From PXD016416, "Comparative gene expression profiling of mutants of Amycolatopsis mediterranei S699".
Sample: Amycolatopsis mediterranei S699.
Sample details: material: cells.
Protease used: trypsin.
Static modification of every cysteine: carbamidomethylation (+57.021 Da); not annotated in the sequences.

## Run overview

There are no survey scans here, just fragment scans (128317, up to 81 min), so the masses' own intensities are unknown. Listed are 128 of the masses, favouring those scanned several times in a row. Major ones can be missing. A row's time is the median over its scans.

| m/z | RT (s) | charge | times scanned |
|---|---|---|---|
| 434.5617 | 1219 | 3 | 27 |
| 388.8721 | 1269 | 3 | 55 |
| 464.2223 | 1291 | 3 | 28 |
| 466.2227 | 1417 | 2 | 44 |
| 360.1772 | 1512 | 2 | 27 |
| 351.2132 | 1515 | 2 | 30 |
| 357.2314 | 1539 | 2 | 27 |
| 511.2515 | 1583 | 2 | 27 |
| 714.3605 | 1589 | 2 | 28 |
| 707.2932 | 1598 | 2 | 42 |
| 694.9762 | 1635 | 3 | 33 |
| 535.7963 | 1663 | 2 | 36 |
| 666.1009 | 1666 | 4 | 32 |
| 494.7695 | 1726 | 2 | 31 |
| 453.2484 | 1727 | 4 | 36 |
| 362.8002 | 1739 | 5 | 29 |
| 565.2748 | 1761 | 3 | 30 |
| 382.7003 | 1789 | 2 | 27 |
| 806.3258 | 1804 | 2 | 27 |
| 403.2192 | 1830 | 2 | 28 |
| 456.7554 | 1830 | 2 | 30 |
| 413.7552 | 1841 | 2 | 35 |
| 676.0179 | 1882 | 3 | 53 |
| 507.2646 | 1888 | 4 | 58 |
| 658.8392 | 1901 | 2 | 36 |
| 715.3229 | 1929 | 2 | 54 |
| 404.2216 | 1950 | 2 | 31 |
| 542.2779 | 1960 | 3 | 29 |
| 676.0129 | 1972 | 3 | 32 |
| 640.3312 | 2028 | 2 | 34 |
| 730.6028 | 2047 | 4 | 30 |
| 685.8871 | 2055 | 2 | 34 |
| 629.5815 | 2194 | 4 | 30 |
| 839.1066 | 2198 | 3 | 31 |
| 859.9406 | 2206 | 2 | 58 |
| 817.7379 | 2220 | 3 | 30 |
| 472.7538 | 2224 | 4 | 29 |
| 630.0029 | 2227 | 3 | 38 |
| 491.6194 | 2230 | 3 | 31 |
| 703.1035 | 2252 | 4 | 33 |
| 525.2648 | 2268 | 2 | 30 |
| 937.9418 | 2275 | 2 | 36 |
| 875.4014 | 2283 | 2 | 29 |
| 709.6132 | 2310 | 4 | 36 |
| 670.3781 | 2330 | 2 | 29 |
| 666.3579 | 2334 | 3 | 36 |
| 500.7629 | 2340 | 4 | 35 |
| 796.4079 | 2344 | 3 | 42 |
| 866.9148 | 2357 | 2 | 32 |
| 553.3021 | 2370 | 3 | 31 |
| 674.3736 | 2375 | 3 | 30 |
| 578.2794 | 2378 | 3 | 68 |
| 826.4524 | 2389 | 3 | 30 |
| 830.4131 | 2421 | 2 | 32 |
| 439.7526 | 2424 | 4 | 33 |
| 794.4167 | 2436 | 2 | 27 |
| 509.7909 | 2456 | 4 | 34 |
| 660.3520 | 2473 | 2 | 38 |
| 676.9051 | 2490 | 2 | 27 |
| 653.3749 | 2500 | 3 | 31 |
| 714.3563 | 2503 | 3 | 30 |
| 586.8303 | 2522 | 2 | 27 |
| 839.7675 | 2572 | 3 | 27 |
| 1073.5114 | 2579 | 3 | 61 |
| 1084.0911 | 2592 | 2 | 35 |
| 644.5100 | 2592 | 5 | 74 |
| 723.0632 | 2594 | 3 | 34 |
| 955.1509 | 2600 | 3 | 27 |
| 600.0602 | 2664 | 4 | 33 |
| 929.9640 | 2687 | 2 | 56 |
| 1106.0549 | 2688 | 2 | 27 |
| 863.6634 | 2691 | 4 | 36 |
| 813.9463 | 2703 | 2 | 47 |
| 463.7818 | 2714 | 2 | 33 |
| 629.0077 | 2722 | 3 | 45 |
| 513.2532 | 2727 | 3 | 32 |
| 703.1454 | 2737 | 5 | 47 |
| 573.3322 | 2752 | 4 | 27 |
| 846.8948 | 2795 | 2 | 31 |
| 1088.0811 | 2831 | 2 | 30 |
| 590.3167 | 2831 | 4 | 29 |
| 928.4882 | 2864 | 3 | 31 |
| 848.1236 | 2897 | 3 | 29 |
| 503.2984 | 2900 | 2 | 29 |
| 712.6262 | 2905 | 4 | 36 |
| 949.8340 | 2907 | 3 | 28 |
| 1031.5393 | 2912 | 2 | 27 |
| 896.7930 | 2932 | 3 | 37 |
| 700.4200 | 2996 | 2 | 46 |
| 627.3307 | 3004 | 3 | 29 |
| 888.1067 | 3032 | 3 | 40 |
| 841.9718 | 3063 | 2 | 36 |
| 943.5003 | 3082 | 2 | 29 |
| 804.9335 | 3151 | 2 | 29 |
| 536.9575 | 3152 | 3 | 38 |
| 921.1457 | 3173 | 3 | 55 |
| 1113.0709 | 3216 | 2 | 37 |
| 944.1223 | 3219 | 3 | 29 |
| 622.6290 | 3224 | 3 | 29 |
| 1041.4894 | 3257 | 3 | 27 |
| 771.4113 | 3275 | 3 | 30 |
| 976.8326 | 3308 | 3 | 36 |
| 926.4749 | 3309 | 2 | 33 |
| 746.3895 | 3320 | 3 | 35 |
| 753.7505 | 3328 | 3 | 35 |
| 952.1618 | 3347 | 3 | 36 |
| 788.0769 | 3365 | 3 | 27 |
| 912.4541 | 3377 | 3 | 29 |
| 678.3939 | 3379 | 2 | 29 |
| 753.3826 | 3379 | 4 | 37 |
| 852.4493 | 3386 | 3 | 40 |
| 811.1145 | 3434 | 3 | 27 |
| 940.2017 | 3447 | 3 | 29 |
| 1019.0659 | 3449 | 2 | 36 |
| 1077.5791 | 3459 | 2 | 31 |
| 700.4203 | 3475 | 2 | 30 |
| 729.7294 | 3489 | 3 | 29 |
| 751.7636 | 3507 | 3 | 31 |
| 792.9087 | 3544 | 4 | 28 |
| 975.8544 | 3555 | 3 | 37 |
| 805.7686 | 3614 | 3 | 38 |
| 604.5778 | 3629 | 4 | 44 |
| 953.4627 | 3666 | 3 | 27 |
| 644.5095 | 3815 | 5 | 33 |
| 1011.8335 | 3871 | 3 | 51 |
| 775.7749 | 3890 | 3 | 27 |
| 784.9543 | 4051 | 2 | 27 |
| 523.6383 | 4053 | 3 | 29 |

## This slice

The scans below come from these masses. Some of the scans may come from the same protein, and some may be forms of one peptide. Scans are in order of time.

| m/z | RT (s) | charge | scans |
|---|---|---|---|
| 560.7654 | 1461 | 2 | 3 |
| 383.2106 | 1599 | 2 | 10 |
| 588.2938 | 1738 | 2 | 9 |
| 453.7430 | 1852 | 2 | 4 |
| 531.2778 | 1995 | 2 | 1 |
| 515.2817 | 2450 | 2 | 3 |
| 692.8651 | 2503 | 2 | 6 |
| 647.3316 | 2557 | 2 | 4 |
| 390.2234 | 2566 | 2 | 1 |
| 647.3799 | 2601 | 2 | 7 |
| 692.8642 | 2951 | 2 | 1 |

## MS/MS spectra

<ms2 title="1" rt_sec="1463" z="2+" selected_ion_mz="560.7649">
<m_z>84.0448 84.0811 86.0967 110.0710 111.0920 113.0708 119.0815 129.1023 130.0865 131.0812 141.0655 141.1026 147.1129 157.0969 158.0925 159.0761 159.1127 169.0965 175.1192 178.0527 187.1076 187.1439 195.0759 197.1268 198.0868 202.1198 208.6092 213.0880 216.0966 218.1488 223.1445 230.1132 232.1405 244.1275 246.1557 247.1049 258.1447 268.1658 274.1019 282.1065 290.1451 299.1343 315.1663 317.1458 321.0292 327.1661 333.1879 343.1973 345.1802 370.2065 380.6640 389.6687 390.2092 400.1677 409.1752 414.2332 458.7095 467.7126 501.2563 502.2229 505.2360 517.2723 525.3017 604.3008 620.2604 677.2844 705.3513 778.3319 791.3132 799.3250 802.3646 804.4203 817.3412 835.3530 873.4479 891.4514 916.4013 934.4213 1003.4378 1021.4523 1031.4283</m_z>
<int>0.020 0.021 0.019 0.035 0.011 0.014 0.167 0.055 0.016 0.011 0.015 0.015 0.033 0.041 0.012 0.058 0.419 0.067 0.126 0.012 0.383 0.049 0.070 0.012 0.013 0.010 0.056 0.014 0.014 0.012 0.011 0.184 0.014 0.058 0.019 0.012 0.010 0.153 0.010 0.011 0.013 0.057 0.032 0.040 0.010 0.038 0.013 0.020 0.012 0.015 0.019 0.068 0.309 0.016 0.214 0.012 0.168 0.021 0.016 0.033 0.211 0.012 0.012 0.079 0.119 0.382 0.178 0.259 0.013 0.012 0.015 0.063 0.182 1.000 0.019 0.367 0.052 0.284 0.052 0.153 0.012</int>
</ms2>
Peaks accounted for:
m/z 175.1192: y1 +R
m/z 232.1405: y2 +G
m/z 333.1879: y3 +T
m/z 390.2092: y4 +G
m/z 505.2360: y5 +D
m/z 620.2604: y6 +D
m/z 677.2844: y7 +G
m/z 778.3319: y8 +T
m/z 389.6687: y8++
m/z 835.3530: y9 +G
m/z 934.4213: y10 +V
m/z 467.7126: y10++
m/z 1021.4523: y11 +S
m/z 187.1076: b2 +VS
m/z 343.1973: b4 +VG
m/z 158.0925: y1-NH3
m/z 380.6640: y8-H2O++
m/z 817.3412: y9-H2O
m/z 409.1752: y9-H2O++
m/z 458.7095: y10-H2O++
m/z 1003.4378: y11-H2O
m/z 502.2229: y11-H2O++
m/z 169.0965: b2-H2O
m/z 268.1658: b3-H2O
m/z 159.1127: a2
m/z 129.1023: int(VG-CO)
m/z 131.0812: int(GT-CO)
m/z 141.0655: int(GT-H2O)
m/z 157.0969: int(VG)
m/z 159.0761: int(GT)
m/z 198.0868: int(GTG-H2O)
m/z 216.0966: int(GTG)
m/z 244.1275: int(SVG)
m/z 258.1447: int(VGT)
m/z 274.1019: int(TGD)
m/z 315.1663: int(VGTG)
Best candidate: VSVGTGDDGTGR (prob. 0.99)
Likely also present: TQSVTSQVDR (2+), giving b2 230.1132, y2 290.1451, b3 317.1458, y4 517.2723, y5 604.3008, y6 705.3513, y7 804.4203, y8 891.4514

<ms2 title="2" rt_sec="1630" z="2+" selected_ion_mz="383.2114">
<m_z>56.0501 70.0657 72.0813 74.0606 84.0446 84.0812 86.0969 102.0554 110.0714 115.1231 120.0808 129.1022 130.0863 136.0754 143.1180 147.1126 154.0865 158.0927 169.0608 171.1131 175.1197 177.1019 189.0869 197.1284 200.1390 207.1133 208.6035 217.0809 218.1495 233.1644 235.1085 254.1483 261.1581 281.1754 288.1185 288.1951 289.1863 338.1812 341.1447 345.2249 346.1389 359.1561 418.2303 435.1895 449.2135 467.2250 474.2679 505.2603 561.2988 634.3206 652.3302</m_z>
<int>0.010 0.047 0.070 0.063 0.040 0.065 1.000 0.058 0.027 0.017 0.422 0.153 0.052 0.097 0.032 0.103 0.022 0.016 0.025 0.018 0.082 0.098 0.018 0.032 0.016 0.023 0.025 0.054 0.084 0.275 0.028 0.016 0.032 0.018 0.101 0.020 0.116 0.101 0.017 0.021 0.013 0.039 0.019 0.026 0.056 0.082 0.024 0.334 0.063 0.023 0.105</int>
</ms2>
Peaks accounted for:
m/z 147.1126: y1 +K
m/z 218.1495: y2 +A
m/z 289.1863: y3 +A
m/z 418.2303: y4 +E
m/z 505.2603: y5 +S
m/z 652.3302: y6 +F
m/z 261.1581: b2 +LF
m/z 129.1022: y1-H2O
m/z 130.0863: y1-NH3
m/z 200.1390: y2-H2O
m/z 634.3206: y6-H2O
m/z 233.1644: a2
m/z 189.0869: int(SE-CO)
m/z 207.1133: int(FS-CO)
m/z 217.0809: int(SE)
m/z 235.1085: int(FS)
m/z 288.1185: int(SEA)
m/z 359.1561: int(SEAA)
m/z 435.1895: int(FSEA)
m/z 84.0446: imm E-H2O
m/z 84.0812: imm K-NH3
m/z 86.0969: imm L/I
m/z 102.0554: imm E
m/z 120.0808: imm F
Best candidate: LFSEAAK (prob. 0.95)

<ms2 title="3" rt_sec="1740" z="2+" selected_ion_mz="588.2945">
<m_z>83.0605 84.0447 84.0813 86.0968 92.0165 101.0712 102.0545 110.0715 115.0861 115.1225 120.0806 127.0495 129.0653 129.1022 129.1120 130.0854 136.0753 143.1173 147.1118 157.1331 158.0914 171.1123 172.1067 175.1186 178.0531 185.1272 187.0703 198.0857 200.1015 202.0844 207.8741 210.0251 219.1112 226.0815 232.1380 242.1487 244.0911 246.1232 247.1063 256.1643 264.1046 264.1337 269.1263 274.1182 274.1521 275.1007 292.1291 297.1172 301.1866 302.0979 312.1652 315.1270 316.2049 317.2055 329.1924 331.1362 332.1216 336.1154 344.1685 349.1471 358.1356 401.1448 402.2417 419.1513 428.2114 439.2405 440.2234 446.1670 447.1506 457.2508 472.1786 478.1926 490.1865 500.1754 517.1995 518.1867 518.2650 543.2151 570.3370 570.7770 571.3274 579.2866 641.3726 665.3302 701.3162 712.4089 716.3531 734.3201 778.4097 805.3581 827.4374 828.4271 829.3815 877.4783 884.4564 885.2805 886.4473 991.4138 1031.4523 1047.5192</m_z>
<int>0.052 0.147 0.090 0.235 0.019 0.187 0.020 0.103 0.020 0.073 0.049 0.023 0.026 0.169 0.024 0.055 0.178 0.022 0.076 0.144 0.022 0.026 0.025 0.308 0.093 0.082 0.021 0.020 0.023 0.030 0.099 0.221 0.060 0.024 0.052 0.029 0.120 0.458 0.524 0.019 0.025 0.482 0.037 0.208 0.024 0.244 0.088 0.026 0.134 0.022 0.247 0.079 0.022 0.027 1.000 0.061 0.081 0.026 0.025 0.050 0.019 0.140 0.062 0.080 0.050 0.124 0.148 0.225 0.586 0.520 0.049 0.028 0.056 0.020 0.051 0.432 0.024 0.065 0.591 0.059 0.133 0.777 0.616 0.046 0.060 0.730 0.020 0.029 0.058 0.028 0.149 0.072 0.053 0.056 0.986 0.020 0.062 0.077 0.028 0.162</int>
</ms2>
Peaks accounted for:
m/z 175.1186: y1 +R
m/z 232.1380: y2 +G
m/z 329.1924: y3 +P
m/z 457.2508: y4 +Q
m/z 570.3370: y5 +I
m/z 641.3726: y6 +A
m/z 712.4089: y7 +A
m/z 827.4374: y8 +D
m/z 884.4564: y9 +G
m/z 1047.5192: y10 +Y
m/z 292.1291: b2 +QY
m/z 349.1471: b3 +G
m/z 158.0914: y1-NH3
m/z 312.1652: y3-NH3
m/z 439.2405: y4-H2O
m/z 440.2234: y4-NH3
m/z 274.1182: b2-H2O
m/z 275.1007: b2-NH3
m/z 331.1362: b3-H2O
m/z 332.1216: b3-NH3
m/z 446.1670: b4-H2O
m/z 447.1506: b4-NH3
m/z 517.1995: b5-H2O
m/z 518.1867: b5-NH3
m/z 829.3815: b8-H2O
m/z 101.0712: a1
m/z 264.1337: a2
m/z 579.2866: prec-H2O++
m/z 157.1331: int(AI-CO)
m/z 185.1272: int(AI)
m/z 187.0703: int(DA)
m/z 242.1487: int(IQ)
m/z 244.0911: int(GDA)
m/z 256.1643: int(AAI)
m/z 315.1270: int(GDAA)
m/z 336.1154: int(YGD)
m/z 84.0447: imm Q-NH3
m/z 86.0968: imm L/I
m/z 129.1120: imm R
m/z 136.0753: imm Y
Best candidate: QYGDAAIQPGR (prob. 0.99)

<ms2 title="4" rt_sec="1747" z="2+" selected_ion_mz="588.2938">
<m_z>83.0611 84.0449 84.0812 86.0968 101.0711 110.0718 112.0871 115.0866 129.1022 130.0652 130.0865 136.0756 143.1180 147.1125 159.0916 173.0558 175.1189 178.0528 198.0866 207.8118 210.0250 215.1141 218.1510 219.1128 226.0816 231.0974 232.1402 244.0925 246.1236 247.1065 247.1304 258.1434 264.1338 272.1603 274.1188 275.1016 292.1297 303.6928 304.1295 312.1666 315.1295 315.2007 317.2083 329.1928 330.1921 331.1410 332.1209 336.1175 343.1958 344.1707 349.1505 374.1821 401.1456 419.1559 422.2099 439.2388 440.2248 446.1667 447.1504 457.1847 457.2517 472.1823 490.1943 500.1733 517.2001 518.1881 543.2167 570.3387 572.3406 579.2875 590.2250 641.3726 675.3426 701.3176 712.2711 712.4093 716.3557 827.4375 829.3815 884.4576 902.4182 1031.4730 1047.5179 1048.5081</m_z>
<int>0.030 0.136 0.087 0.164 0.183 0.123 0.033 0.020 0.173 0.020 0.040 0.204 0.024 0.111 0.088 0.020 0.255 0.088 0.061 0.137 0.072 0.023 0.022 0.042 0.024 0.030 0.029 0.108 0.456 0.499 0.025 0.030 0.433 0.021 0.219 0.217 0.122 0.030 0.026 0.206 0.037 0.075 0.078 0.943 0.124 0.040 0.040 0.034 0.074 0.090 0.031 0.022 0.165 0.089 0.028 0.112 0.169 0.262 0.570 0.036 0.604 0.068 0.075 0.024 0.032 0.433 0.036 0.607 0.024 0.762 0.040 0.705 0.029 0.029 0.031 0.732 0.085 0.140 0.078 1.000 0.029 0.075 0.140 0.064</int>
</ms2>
The same precursor as scan 3 and at about the same time. Recurring here: that scan's y3, y4, y5, y6, y7, y8, y9 and y10.
Peaks accounted for:
m/z 175.1189: y1 +R
m/z 232.1402: y2 +G
m/z 329.1928: y3 +P
m/z 457.2517: y4 +Q
m/z 570.3387: y5 +I
m/z 641.3726: y6 +A
m/z 712.4093: y7 +A
m/z 827.4375: y8 +D
m/z 884.4576: y9 +G
m/z 1047.5179: y10 +Y
m/z 292.1297: b2 +QY
m/z 349.1505: b3 +G
m/z 215.1141: y2-NH3
m/z 312.1666: y3-NH3
m/z 439.2388: y4-H2O
m/z 440.2248: y4-NH3
m/z 274.1188: b2-H2O
m/z 275.1016: b2-NH3
m/z 331.1410: b3-H2O
m/z 332.1209: b3-NH3
m/z 446.1667: b4-H2O
m/z 447.1504: b4-NH3
m/z 517.2001: b5-H2O
m/z 518.1881: b5-NH3
m/z 829.3815: b8-H2O
m/z 101.0711: a1
m/z 264.1338: a2
m/z 579.2875: prec-H2O++
m/z 173.0558: int(GD)
m/z 244.0925: int(GDA)
m/z 315.1295: int(GDAA)
m/z 336.1175: int(YGD)
m/z 84.0449: imm Q-NH3
m/z 86.0968: imm L/I
m/z 112.0871: imm R-NH3
m/z 136.0756: imm Y
Best candidate: QYGDAAIQPGR (prob. 0.99)

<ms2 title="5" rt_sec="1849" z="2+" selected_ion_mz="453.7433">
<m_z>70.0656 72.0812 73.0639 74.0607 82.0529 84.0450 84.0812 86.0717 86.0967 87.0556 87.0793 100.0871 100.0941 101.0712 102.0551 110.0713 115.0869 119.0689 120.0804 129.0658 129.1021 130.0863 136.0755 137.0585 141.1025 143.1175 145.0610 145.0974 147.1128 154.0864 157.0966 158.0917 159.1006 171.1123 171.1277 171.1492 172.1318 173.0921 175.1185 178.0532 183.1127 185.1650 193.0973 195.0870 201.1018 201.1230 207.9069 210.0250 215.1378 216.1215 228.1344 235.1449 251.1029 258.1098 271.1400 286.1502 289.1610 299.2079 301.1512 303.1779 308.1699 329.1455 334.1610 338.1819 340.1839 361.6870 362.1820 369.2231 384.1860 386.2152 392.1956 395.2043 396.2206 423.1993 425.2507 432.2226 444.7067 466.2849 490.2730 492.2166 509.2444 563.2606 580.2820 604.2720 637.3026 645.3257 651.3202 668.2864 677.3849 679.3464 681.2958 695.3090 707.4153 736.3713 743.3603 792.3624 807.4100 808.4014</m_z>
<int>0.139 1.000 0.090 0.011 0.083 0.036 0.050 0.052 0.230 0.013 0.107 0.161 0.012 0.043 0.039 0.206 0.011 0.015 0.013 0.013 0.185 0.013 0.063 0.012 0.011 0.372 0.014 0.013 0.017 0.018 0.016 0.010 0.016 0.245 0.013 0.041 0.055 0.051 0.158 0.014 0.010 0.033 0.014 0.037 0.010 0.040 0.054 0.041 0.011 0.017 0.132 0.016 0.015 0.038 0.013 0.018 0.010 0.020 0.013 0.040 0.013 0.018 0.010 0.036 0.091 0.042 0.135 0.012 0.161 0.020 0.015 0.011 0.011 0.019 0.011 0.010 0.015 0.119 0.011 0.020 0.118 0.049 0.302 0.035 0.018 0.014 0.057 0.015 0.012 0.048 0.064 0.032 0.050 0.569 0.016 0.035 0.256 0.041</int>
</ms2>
Peaks accounted for:
m/z 175.1185: y1 +R
m/z 303.1779: y2 +Q
m/z 580.2820: y4 +NY
m/z 679.3464: y5 +V
m/z 340.1839: y5++
m/z 736.3713: y6 +G
m/z 807.4100: y7 +A
m/z 171.1123: b2 +VA
m/z 228.1344: b3 +G
m/z 158.0917: y1-NH3
m/z 286.1502: y2-NH3
m/z 563.2606: y4-NH3
m/z 143.1175: a2
m/z 129.0658: int(AG)
m/z 129.1021: int(GV-CO)
m/z 157.0966: int(GV)
m/z 271.1400: int(GVN)
m/z 72.0812: imm V
m/z 84.0450: imm Q-NH3
m/z 87.0556: imm N
m/z 101.0712: imm Q
m/z 136.0755: imm Y
Best candidate: VAGVNYQR (prob. 0.99)

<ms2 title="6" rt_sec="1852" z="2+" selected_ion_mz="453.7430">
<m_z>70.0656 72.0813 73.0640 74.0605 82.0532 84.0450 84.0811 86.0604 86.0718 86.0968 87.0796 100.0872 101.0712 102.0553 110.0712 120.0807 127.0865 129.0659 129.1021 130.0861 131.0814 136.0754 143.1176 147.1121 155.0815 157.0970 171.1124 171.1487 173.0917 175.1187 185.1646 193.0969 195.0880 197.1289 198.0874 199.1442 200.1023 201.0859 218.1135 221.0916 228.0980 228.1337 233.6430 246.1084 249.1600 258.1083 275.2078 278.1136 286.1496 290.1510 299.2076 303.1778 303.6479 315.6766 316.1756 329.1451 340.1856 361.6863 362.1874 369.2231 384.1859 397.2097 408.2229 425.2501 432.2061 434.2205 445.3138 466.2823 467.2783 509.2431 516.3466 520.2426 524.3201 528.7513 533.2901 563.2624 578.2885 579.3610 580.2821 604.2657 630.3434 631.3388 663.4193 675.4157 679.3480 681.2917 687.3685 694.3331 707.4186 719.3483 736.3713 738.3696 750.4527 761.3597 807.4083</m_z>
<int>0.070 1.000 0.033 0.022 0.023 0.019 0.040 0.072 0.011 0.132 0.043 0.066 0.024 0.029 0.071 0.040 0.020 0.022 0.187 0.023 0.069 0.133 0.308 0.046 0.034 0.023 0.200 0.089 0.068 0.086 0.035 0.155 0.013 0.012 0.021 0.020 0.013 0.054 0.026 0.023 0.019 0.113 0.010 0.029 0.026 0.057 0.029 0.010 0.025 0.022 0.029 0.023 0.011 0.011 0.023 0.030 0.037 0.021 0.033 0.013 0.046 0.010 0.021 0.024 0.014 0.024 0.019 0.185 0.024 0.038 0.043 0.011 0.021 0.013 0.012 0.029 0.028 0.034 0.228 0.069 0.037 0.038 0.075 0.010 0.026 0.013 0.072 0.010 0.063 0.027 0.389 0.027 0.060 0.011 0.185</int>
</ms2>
Same precursor as scan 5 and at about the same time. Shared peaks include scan 5's b2, b3, y1, y2, y4, y5, y6 and y7.
Peaks accounted for:
m/z 175.1187: y1 +R
m/z 303.1778: y2 +Q
m/z 580.2821: y4 +NY
m/z 679.3480: y5 +V
m/z 736.3713: y6 +G
m/z 807.4083: y7 +A
m/z 171.1124: b2 +VA
m/z 228.1337: b3 +G
m/z 286.1496: y2-NH3
m/z 719.3483: y6-NH3
m/z 143.1176: a2
m/z 129.0659: int(AG)
m/z 129.1021: int(GV-CO)
m/z 157.0970: int(GV)
m/z 278.1136: int(NY)
m/z 72.0813: imm V
m/z 84.0450: imm Q-NH3
m/z 101.0712: imm Q
m/z 136.0754: imm Y
Best candidate: VAGVNYQR (prob. 0.99)

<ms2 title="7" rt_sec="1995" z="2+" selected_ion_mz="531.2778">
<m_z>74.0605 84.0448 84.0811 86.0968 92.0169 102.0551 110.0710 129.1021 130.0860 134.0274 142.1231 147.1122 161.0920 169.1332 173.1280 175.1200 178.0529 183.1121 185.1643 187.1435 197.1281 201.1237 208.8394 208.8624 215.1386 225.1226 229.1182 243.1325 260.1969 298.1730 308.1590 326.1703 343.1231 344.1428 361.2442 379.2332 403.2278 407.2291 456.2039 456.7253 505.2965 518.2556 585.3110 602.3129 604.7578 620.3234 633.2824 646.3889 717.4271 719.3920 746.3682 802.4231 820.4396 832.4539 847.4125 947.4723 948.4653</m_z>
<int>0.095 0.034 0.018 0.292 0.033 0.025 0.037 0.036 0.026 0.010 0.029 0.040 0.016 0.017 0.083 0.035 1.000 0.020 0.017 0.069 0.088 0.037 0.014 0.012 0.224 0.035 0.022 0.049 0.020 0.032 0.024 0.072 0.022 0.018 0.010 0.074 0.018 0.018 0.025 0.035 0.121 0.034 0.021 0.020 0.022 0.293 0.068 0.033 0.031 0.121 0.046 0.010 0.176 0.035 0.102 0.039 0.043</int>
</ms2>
Peaks accounted for:
m/z 175.1200: y1 +R
m/z 403.2278: y3 +VE
m/z 518.2556: y4 +D
m/z 633.2824: y5 +D
m/z 746.3682: y6 +L
m/z 847.4125: y7 +T
m/z 948.4653: y8 +T
m/z 215.1386: b2 +LT
m/z 197.1281: b2-H2O
m/z 298.1730: b3-H2O
m/z 187.1435: a2
m/z 344.1428: int(LDD)
m/z 74.0605: imm T
m/z 84.0448: imm E-H2O
m/z 86.0968: imm L/I
m/z 102.0551: imm E
Best candidate: LTTLDDVER (prob. 0.99)
Likely also present: ELTVDGSTIK (2+), giving y1 147.1122, b2 243.1325, y2 260.1969, y3 361.2442, y5 505.2965, y6 620.3234, y7 719.3920, y8 820.4396

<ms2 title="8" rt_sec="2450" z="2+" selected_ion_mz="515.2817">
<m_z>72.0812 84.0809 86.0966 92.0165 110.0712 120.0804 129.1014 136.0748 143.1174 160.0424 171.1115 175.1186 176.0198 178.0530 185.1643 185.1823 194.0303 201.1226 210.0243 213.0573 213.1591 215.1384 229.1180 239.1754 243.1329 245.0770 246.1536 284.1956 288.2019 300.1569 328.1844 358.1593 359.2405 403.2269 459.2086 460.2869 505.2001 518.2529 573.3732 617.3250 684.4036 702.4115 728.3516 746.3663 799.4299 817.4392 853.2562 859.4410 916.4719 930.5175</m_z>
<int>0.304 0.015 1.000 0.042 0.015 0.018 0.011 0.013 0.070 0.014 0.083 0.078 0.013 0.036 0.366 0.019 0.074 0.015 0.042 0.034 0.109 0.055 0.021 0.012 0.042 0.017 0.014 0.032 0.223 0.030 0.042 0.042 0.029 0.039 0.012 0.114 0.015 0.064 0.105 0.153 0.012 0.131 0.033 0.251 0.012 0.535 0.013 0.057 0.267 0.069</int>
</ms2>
Peaks accounted for:
m/z 175.1186: y1 +R
m/z 288.2019: y2 +L
m/z 403.2269: y3 +D
m/z 518.2529: y4 +D
m/z 617.3250: y5 +V
m/z 746.3663: y6 +E
m/z 859.4410: y7 +I
m/z 916.4719: y8 +G
m/z 171.1115: b2 +IG
m/z 284.1956: b3 +I
m/z 300.1569: y5-H2O++
m/z 728.3516: y6-H2O
m/z 143.1174: a2
m/z 201.1226: int(EV-CO)
m/z 215.1384: int(IE-CO)
m/z 229.1180: int(EV)
m/z 243.1329: int(IE)
m/z 72.0812: imm V
m/z 86.0966: imm L/I
Best candidate: IGIEVDDLR (prob. 0.99)
Likely also present: VLDELTLAR (2+), giving b2 213.1591, y2 246.1536, b3 328.1844, y3 359.2405, y4 460.2869, y5 573.3732, y6 702.4115, y7 817.4392, y8 930.5175

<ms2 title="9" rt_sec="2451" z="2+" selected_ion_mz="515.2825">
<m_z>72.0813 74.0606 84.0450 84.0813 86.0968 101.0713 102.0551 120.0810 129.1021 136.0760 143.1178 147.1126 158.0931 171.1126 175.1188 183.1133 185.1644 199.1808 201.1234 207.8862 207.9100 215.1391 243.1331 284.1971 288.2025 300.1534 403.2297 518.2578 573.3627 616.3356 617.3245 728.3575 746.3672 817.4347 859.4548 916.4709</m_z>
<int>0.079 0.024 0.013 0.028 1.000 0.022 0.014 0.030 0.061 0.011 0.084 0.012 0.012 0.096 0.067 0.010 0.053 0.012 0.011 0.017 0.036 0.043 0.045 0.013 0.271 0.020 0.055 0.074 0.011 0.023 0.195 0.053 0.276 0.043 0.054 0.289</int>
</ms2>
Same precursor as scan 8 and at about the same time. Recurring here: that scan's y1, y2, y3, y4, y5, y6, y7 and y8.
Peaks accounted for:
m/z 175.1188: y1 +R
m/z 288.2025: y2 +L
m/z 403.2297: y3 +D
m/z 518.2578: y4 +D
m/z 617.3245: y5 +V
m/z 746.3672: y6 +E
m/z 859.4548: y7 +I
m/z 916.4709: y8 +G
m/z 171.1126: b2 +IG
m/z 284.1971: b3 +I
m/z 158.0931: y1-NH3
m/z 728.3575: y6-H2O
m/z 143.1178: a2
m/z 215.1391: int(IE-CO)
m/z 243.1331: int(IE)
m/z 300.1534: int(GIE)
m/z 72.0813: imm V
m/z 84.0450: imm E-H2O
m/z 86.0968: imm L/I
m/z 102.0551: imm E
Best candidate: IGIEVDDLR (prob. 0.99)

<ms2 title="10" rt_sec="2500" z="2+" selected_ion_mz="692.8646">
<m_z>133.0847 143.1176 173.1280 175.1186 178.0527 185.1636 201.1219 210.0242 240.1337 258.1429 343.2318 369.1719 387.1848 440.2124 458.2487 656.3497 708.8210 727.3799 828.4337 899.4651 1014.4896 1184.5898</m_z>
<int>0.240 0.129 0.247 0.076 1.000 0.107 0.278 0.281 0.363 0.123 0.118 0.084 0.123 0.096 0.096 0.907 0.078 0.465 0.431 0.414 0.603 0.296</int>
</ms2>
Peaks accounted for:
m/z 175.1186: y1 +R
m/z 458.2487: y3 +PW
m/z 656.3497: y5 +PT
m/z 727.3799: y6 +A
m/z 828.4337: y7 +T
m/z 899.4651: y8 +A
m/z 1014.4896: y9 +D
m/z 1184.5898: y11 +GL
m/z 201.1219: b2 +VT
m/z 258.1429: b3 +G
m/z 240.1337: b3-H2O
m/z 173.1280: a2
m/z 387.1848: int(TGLD)
Best candidate: VTGLDATAPTPWR (prob. 0.99)

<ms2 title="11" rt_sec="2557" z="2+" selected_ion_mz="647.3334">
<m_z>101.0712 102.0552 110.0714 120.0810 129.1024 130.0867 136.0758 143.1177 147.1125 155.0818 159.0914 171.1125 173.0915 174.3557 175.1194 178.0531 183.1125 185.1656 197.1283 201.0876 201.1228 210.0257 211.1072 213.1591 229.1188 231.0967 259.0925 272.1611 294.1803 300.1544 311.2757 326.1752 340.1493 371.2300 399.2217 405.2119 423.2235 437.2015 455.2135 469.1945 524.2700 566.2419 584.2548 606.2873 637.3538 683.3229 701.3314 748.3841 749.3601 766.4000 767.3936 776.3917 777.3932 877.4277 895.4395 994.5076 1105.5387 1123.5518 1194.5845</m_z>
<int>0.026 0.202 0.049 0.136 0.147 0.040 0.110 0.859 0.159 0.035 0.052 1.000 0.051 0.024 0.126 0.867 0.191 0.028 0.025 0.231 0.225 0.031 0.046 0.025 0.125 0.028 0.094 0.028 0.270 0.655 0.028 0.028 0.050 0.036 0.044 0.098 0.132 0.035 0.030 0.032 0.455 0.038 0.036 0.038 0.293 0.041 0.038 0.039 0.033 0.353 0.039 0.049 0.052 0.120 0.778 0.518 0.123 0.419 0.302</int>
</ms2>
Peaks accounted for:
m/z 147.1125: y1 +K
m/z 294.1803: y2 +F
m/z 423.2235: y3 +E
m/z 524.2700: y4 +T
m/z 637.3538: y5 +L
m/z 766.4000: y6 +E
m/z 895.4395: y7 +E
m/z 994.5076: y8 +V
m/z 1123.5518: y9 +E
m/z 1194.5845: y10 +A
m/z 171.1125: b2 +VA
m/z 300.1544: b3 +E
m/z 399.2217: b4 +V
m/z 129.1024: y1-H2O
m/z 130.0867: y1-NH3
m/z 405.2119: y3-H2O
m/z 748.3841: y6-H2O
m/z 877.4277: y7-H2O
m/z 1105.5387: y9-H2O
m/z 143.1177: a2
m/z 272.1611: a3
m/z 371.2300: a4
m/z 173.0915: int(AE-CO)
m/z 201.0876: int(AE)
m/z 201.1228: int(EV-CO)
m/z 211.1072: int(EV-H2O)
m/z 229.1188: int(EV)
m/z 231.0967: int(TE)
m/z 259.0925: int(EE)
m/z 102.0552: imm E
m/z 120.0810: imm F
Best candidate: VAEVEELTEFK (prob. 0.99)

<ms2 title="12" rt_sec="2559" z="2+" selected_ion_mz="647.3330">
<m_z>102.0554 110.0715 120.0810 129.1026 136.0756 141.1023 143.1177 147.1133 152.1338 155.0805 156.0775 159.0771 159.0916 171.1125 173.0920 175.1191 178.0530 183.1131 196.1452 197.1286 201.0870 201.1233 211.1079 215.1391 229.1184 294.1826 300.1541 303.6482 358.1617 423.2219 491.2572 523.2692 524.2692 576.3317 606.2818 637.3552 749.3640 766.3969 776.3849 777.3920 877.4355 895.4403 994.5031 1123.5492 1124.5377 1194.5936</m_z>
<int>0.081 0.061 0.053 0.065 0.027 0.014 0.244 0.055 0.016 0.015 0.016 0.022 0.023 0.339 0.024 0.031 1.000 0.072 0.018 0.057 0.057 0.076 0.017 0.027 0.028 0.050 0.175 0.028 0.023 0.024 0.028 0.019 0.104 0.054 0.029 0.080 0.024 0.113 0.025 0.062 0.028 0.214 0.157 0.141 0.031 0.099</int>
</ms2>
The same precursor as scan 11 and at about the same time. Shared peaks include that scan's y3, y4, y5, y6, y7, y8, y9 and y10.
Peaks accounted for:
m/z 147.1133: y1 +K
m/z 294.1826: y2 +F
m/z 423.2219: y3 +E
m/z 524.2692: y4 +T
m/z 637.3552: y5 +L
m/z 766.3969: y6 +E
m/z 895.4403: y7 +E
m/z 994.5031: y8 +V
m/z 1123.5492: y9 +E
m/z 1194.5936: y10 +A
m/z 171.1125: b2 +VA
m/z 300.1541: b3 +E
m/z 129.1026: y1-H2O
m/z 749.3640: y6-NH3
m/z 877.4355: y7-H2O
m/z 143.1177: a2
m/z 173.0920: int(AE-CO)
m/z 197.1286: int(LT-H2O)
m/z 201.0870: int(AE)
m/z 201.1233: int(EV-CO)
m/z 211.1079: int(EV-H2O)
m/z 215.1391: int(LT)
m/z 229.1184: int(EV)
m/z 358.1617: int(EVE)
m/z 102.0554: imm E
m/z 120.0810: imm F
Best candidate: VAEVEELTEFK (prob. 0.99)

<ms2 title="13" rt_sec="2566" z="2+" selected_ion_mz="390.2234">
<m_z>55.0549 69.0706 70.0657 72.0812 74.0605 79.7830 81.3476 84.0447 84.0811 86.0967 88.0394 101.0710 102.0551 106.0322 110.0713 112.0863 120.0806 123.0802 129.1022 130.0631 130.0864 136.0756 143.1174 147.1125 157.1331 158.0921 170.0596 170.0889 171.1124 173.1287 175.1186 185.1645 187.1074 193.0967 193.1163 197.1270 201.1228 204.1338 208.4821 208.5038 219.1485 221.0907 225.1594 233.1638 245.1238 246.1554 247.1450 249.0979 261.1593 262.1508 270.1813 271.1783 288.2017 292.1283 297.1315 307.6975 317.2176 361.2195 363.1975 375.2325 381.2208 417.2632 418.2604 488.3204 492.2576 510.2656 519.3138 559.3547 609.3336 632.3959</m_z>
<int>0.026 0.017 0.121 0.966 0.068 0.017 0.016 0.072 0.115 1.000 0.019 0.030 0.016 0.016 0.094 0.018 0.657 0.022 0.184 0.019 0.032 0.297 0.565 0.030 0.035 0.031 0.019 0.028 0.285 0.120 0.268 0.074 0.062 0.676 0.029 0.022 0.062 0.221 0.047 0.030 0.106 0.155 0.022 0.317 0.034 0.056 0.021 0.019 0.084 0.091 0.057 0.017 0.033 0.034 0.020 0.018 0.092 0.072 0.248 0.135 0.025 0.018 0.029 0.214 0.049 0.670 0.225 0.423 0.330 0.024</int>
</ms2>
Peaks accounted for:
m/z 175.1186: y1 +R
m/z 288.2017: y2 +I
m/z 375.2325: y3 +S
m/z 488.3204: y4 +L
m/z 559.3547: y5 +A
m/z 221.0907: b2 +GY
m/z 292.1283: b3 +A
m/z 158.0921: y1-NH3
m/z 271.1783: y2-NH3
m/z 193.0967: a2
m/z 381.2208: prec-H2O++
m/z 86.0967: imm L/I
m/z 112.0863: imm R-NH3
m/z 136.0756: imm Y
Best candidate: GYALSIR (prob. 0.98)

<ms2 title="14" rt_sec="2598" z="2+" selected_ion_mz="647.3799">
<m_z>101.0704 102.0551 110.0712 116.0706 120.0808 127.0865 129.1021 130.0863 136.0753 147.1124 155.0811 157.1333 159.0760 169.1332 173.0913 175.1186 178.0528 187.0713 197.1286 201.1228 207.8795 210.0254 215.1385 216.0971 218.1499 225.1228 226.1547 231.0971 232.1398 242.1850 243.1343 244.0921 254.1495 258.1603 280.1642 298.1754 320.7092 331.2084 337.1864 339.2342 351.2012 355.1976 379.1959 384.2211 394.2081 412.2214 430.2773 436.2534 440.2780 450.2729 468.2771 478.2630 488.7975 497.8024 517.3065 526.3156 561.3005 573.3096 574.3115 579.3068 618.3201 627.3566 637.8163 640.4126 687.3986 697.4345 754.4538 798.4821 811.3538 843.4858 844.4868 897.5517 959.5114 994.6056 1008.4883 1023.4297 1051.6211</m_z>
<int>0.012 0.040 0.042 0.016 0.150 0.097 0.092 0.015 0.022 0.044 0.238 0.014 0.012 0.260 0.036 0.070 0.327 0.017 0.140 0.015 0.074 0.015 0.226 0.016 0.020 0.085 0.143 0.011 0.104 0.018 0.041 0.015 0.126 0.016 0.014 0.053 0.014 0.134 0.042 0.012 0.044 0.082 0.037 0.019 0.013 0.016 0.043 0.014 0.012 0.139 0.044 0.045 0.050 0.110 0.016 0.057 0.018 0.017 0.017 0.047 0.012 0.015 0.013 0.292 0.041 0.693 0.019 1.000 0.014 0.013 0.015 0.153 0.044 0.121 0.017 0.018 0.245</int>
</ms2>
Peaks accounted for:
m/z 175.1186: y1 +R
m/z 232.1398: y2 +G
m/z 331.2084: y3 +V
m/z 430.2773: y4 +V
m/z 640.4126: y6 +PL
m/z 320.7092: y6++
m/z 697.4345: y7 +G
m/z 798.4821: y8 +T
m/z 897.5517: y9 +V
m/z 994.6056: y10 +P
m/z 497.8024: y10++
m/z 1051.6211: y11 +G
m/z 526.3156: y11++
m/z 243.1343: b2 +EL
m/z 440.2780: y9-H2O++
m/z 488.7975: y10-H2O++
m/z 517.3065: y11-H2O++
m/z 225.1228: b2-H2O
m/z 379.1959: b4-H2O
m/z 478.2630: b5-H2O
m/z 579.3068: b6-H2O
m/z 102.0551: a1
m/z 215.1385: a2
m/z 127.0865: int(GP-CO)
m/z 155.0811: int(GP)
m/z 159.0760: int(TG)
m/z 169.1332: int(PV-CO)
m/z 197.1286: int(PV)
m/z 201.1228: int(VT)
m/z 254.1495: int(GPV)
m/z 280.1642: int(PVT-H2O)
m/z 298.1754: int(PVT)
m/z 355.1976: int(GPVT)
Best candidate: ELGPVTGPLVVGR (prob. 0.99)

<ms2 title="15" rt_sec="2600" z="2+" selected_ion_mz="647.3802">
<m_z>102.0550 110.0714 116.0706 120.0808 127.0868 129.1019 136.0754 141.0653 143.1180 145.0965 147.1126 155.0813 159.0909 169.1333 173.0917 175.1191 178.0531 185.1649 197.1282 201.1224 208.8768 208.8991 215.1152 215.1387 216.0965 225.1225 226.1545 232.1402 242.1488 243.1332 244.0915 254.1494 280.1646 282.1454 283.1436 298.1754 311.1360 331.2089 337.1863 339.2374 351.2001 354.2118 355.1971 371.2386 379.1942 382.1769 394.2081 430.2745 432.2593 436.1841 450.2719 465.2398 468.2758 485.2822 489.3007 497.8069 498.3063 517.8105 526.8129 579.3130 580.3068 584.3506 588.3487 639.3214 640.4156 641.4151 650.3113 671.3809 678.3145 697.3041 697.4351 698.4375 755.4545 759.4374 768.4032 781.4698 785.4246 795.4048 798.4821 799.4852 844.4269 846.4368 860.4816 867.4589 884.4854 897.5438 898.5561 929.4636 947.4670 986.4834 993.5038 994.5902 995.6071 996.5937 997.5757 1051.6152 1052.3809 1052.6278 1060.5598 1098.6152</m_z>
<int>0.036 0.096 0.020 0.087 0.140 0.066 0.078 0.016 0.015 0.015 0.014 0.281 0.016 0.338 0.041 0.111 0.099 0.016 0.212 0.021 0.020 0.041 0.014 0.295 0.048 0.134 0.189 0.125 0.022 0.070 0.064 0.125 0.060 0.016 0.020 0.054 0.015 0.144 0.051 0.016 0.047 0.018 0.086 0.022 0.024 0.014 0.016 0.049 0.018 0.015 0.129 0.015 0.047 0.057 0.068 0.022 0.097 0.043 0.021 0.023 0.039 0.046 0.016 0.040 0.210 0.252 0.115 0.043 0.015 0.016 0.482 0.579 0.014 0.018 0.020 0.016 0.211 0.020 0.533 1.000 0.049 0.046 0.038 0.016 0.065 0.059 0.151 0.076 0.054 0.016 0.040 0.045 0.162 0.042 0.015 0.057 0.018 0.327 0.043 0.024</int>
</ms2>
The same precursor as scan 14 and at about the same time. Recurring here: scan 14's y4, y6, y7, y8, y9, y10, y10++ and y11.
Peaks accounted for:
m/z 175.1191: y1 +R
m/z 232.1402: y2 +G
m/z 331.2089: y3 +V
m/z 430.2745: y4 +V
m/z 640.4156: y6 +PL
m/z 697.4351: y7 +G
m/z 798.4821: y8 +T
m/z 897.5438: y9 +V
m/z 994.5902: y10 +P
m/z 497.8069: y10++
m/z 1051.6152: y11 +G
m/z 243.1332: b2 +EL
m/z 215.1152: y2-NH3
m/z 489.3007: y10-NH3++
m/z 517.8105: y11-NH3++
m/z 225.1225: b2-H2O
m/z 282.1454: b3-H2O
m/z 379.1942: b4-H2O
m/z 579.3130: b6-H2O
m/z 102.0550: a1
m/z 215.1387: a2
m/z 254.1494: int(GPV)
m/z 280.1646: int(PVT-H2O)
m/z 298.1754: int(PVT)
m/z 355.1971: int(GPVT)
Best candidate: ELGPVTGPLVVGR (prob. 0.99)

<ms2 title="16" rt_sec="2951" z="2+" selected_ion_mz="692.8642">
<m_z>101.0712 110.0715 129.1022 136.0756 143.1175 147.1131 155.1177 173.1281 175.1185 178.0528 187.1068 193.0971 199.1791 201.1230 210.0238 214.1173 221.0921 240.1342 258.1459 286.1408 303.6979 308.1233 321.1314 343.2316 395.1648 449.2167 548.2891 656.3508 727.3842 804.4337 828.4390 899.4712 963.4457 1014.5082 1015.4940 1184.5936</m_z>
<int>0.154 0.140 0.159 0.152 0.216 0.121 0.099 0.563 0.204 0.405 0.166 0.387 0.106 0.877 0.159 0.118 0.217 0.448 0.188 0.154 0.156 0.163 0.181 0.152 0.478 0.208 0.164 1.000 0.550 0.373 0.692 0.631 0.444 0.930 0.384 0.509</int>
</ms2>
The same precursor as scan 10, but 8 min later. Recurring here: that scan's b3, y1, y5, y6, y7, y8, y9 and y11.
Peaks accounted for:
m/z 175.1185: y1 +R
m/z 656.3508: y5
m/z 727.3842: y6 +A
m/z 828.4390: y7 +T
m/z 899.4712: y8 +A
m/z 1014.5082: y9 +D
m/z 1184.5936: y11 +GL
m/z 201.1230: b2 +VT
m/z 258.1459: b3 +G
m/z 240.1342: b3-H2O
m/z 173.1281: a2
m/z 286.1408: int(GLD)
Best candidate: VTGLDATAPTPWR (prob. 0.99)

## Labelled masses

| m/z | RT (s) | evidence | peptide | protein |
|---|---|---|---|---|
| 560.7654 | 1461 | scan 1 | VSVGTGDDGTGR | pheT |
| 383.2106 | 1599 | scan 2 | LFSEAAK | pheT |
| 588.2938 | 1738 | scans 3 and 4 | QYGDAAIQPGR | pheT |
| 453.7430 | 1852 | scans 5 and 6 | VAGVNYQR | pheT |
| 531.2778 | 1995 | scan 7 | LTTLDDVER | pheT |
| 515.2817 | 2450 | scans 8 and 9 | IGIEVDDLR | pheT |
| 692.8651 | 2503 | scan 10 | VTGLDATAPTPWR | pheT |
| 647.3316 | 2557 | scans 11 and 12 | VAEVEELTEFK | pheT |
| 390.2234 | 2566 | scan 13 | GYALSIR | pheT |
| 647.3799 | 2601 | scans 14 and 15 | ELGPVTGPLVVGR | pheT |
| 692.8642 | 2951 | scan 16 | VTGLDATAPTPWR | pheT |

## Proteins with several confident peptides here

- Scans 1, 2, 3, 4, 5, 6, 7, 8, 9, 10, 11, 12, 13, 14, 15 and 16: 10 peptides of Phenylalanine--tRNA ligase beta subunit (pheT, A0A9R0UB49). These scans cover residues 30-62, 201-207, 255-267, 321-329, 386-392, 416-426, 448-455 and 469-480 of its 855 residues.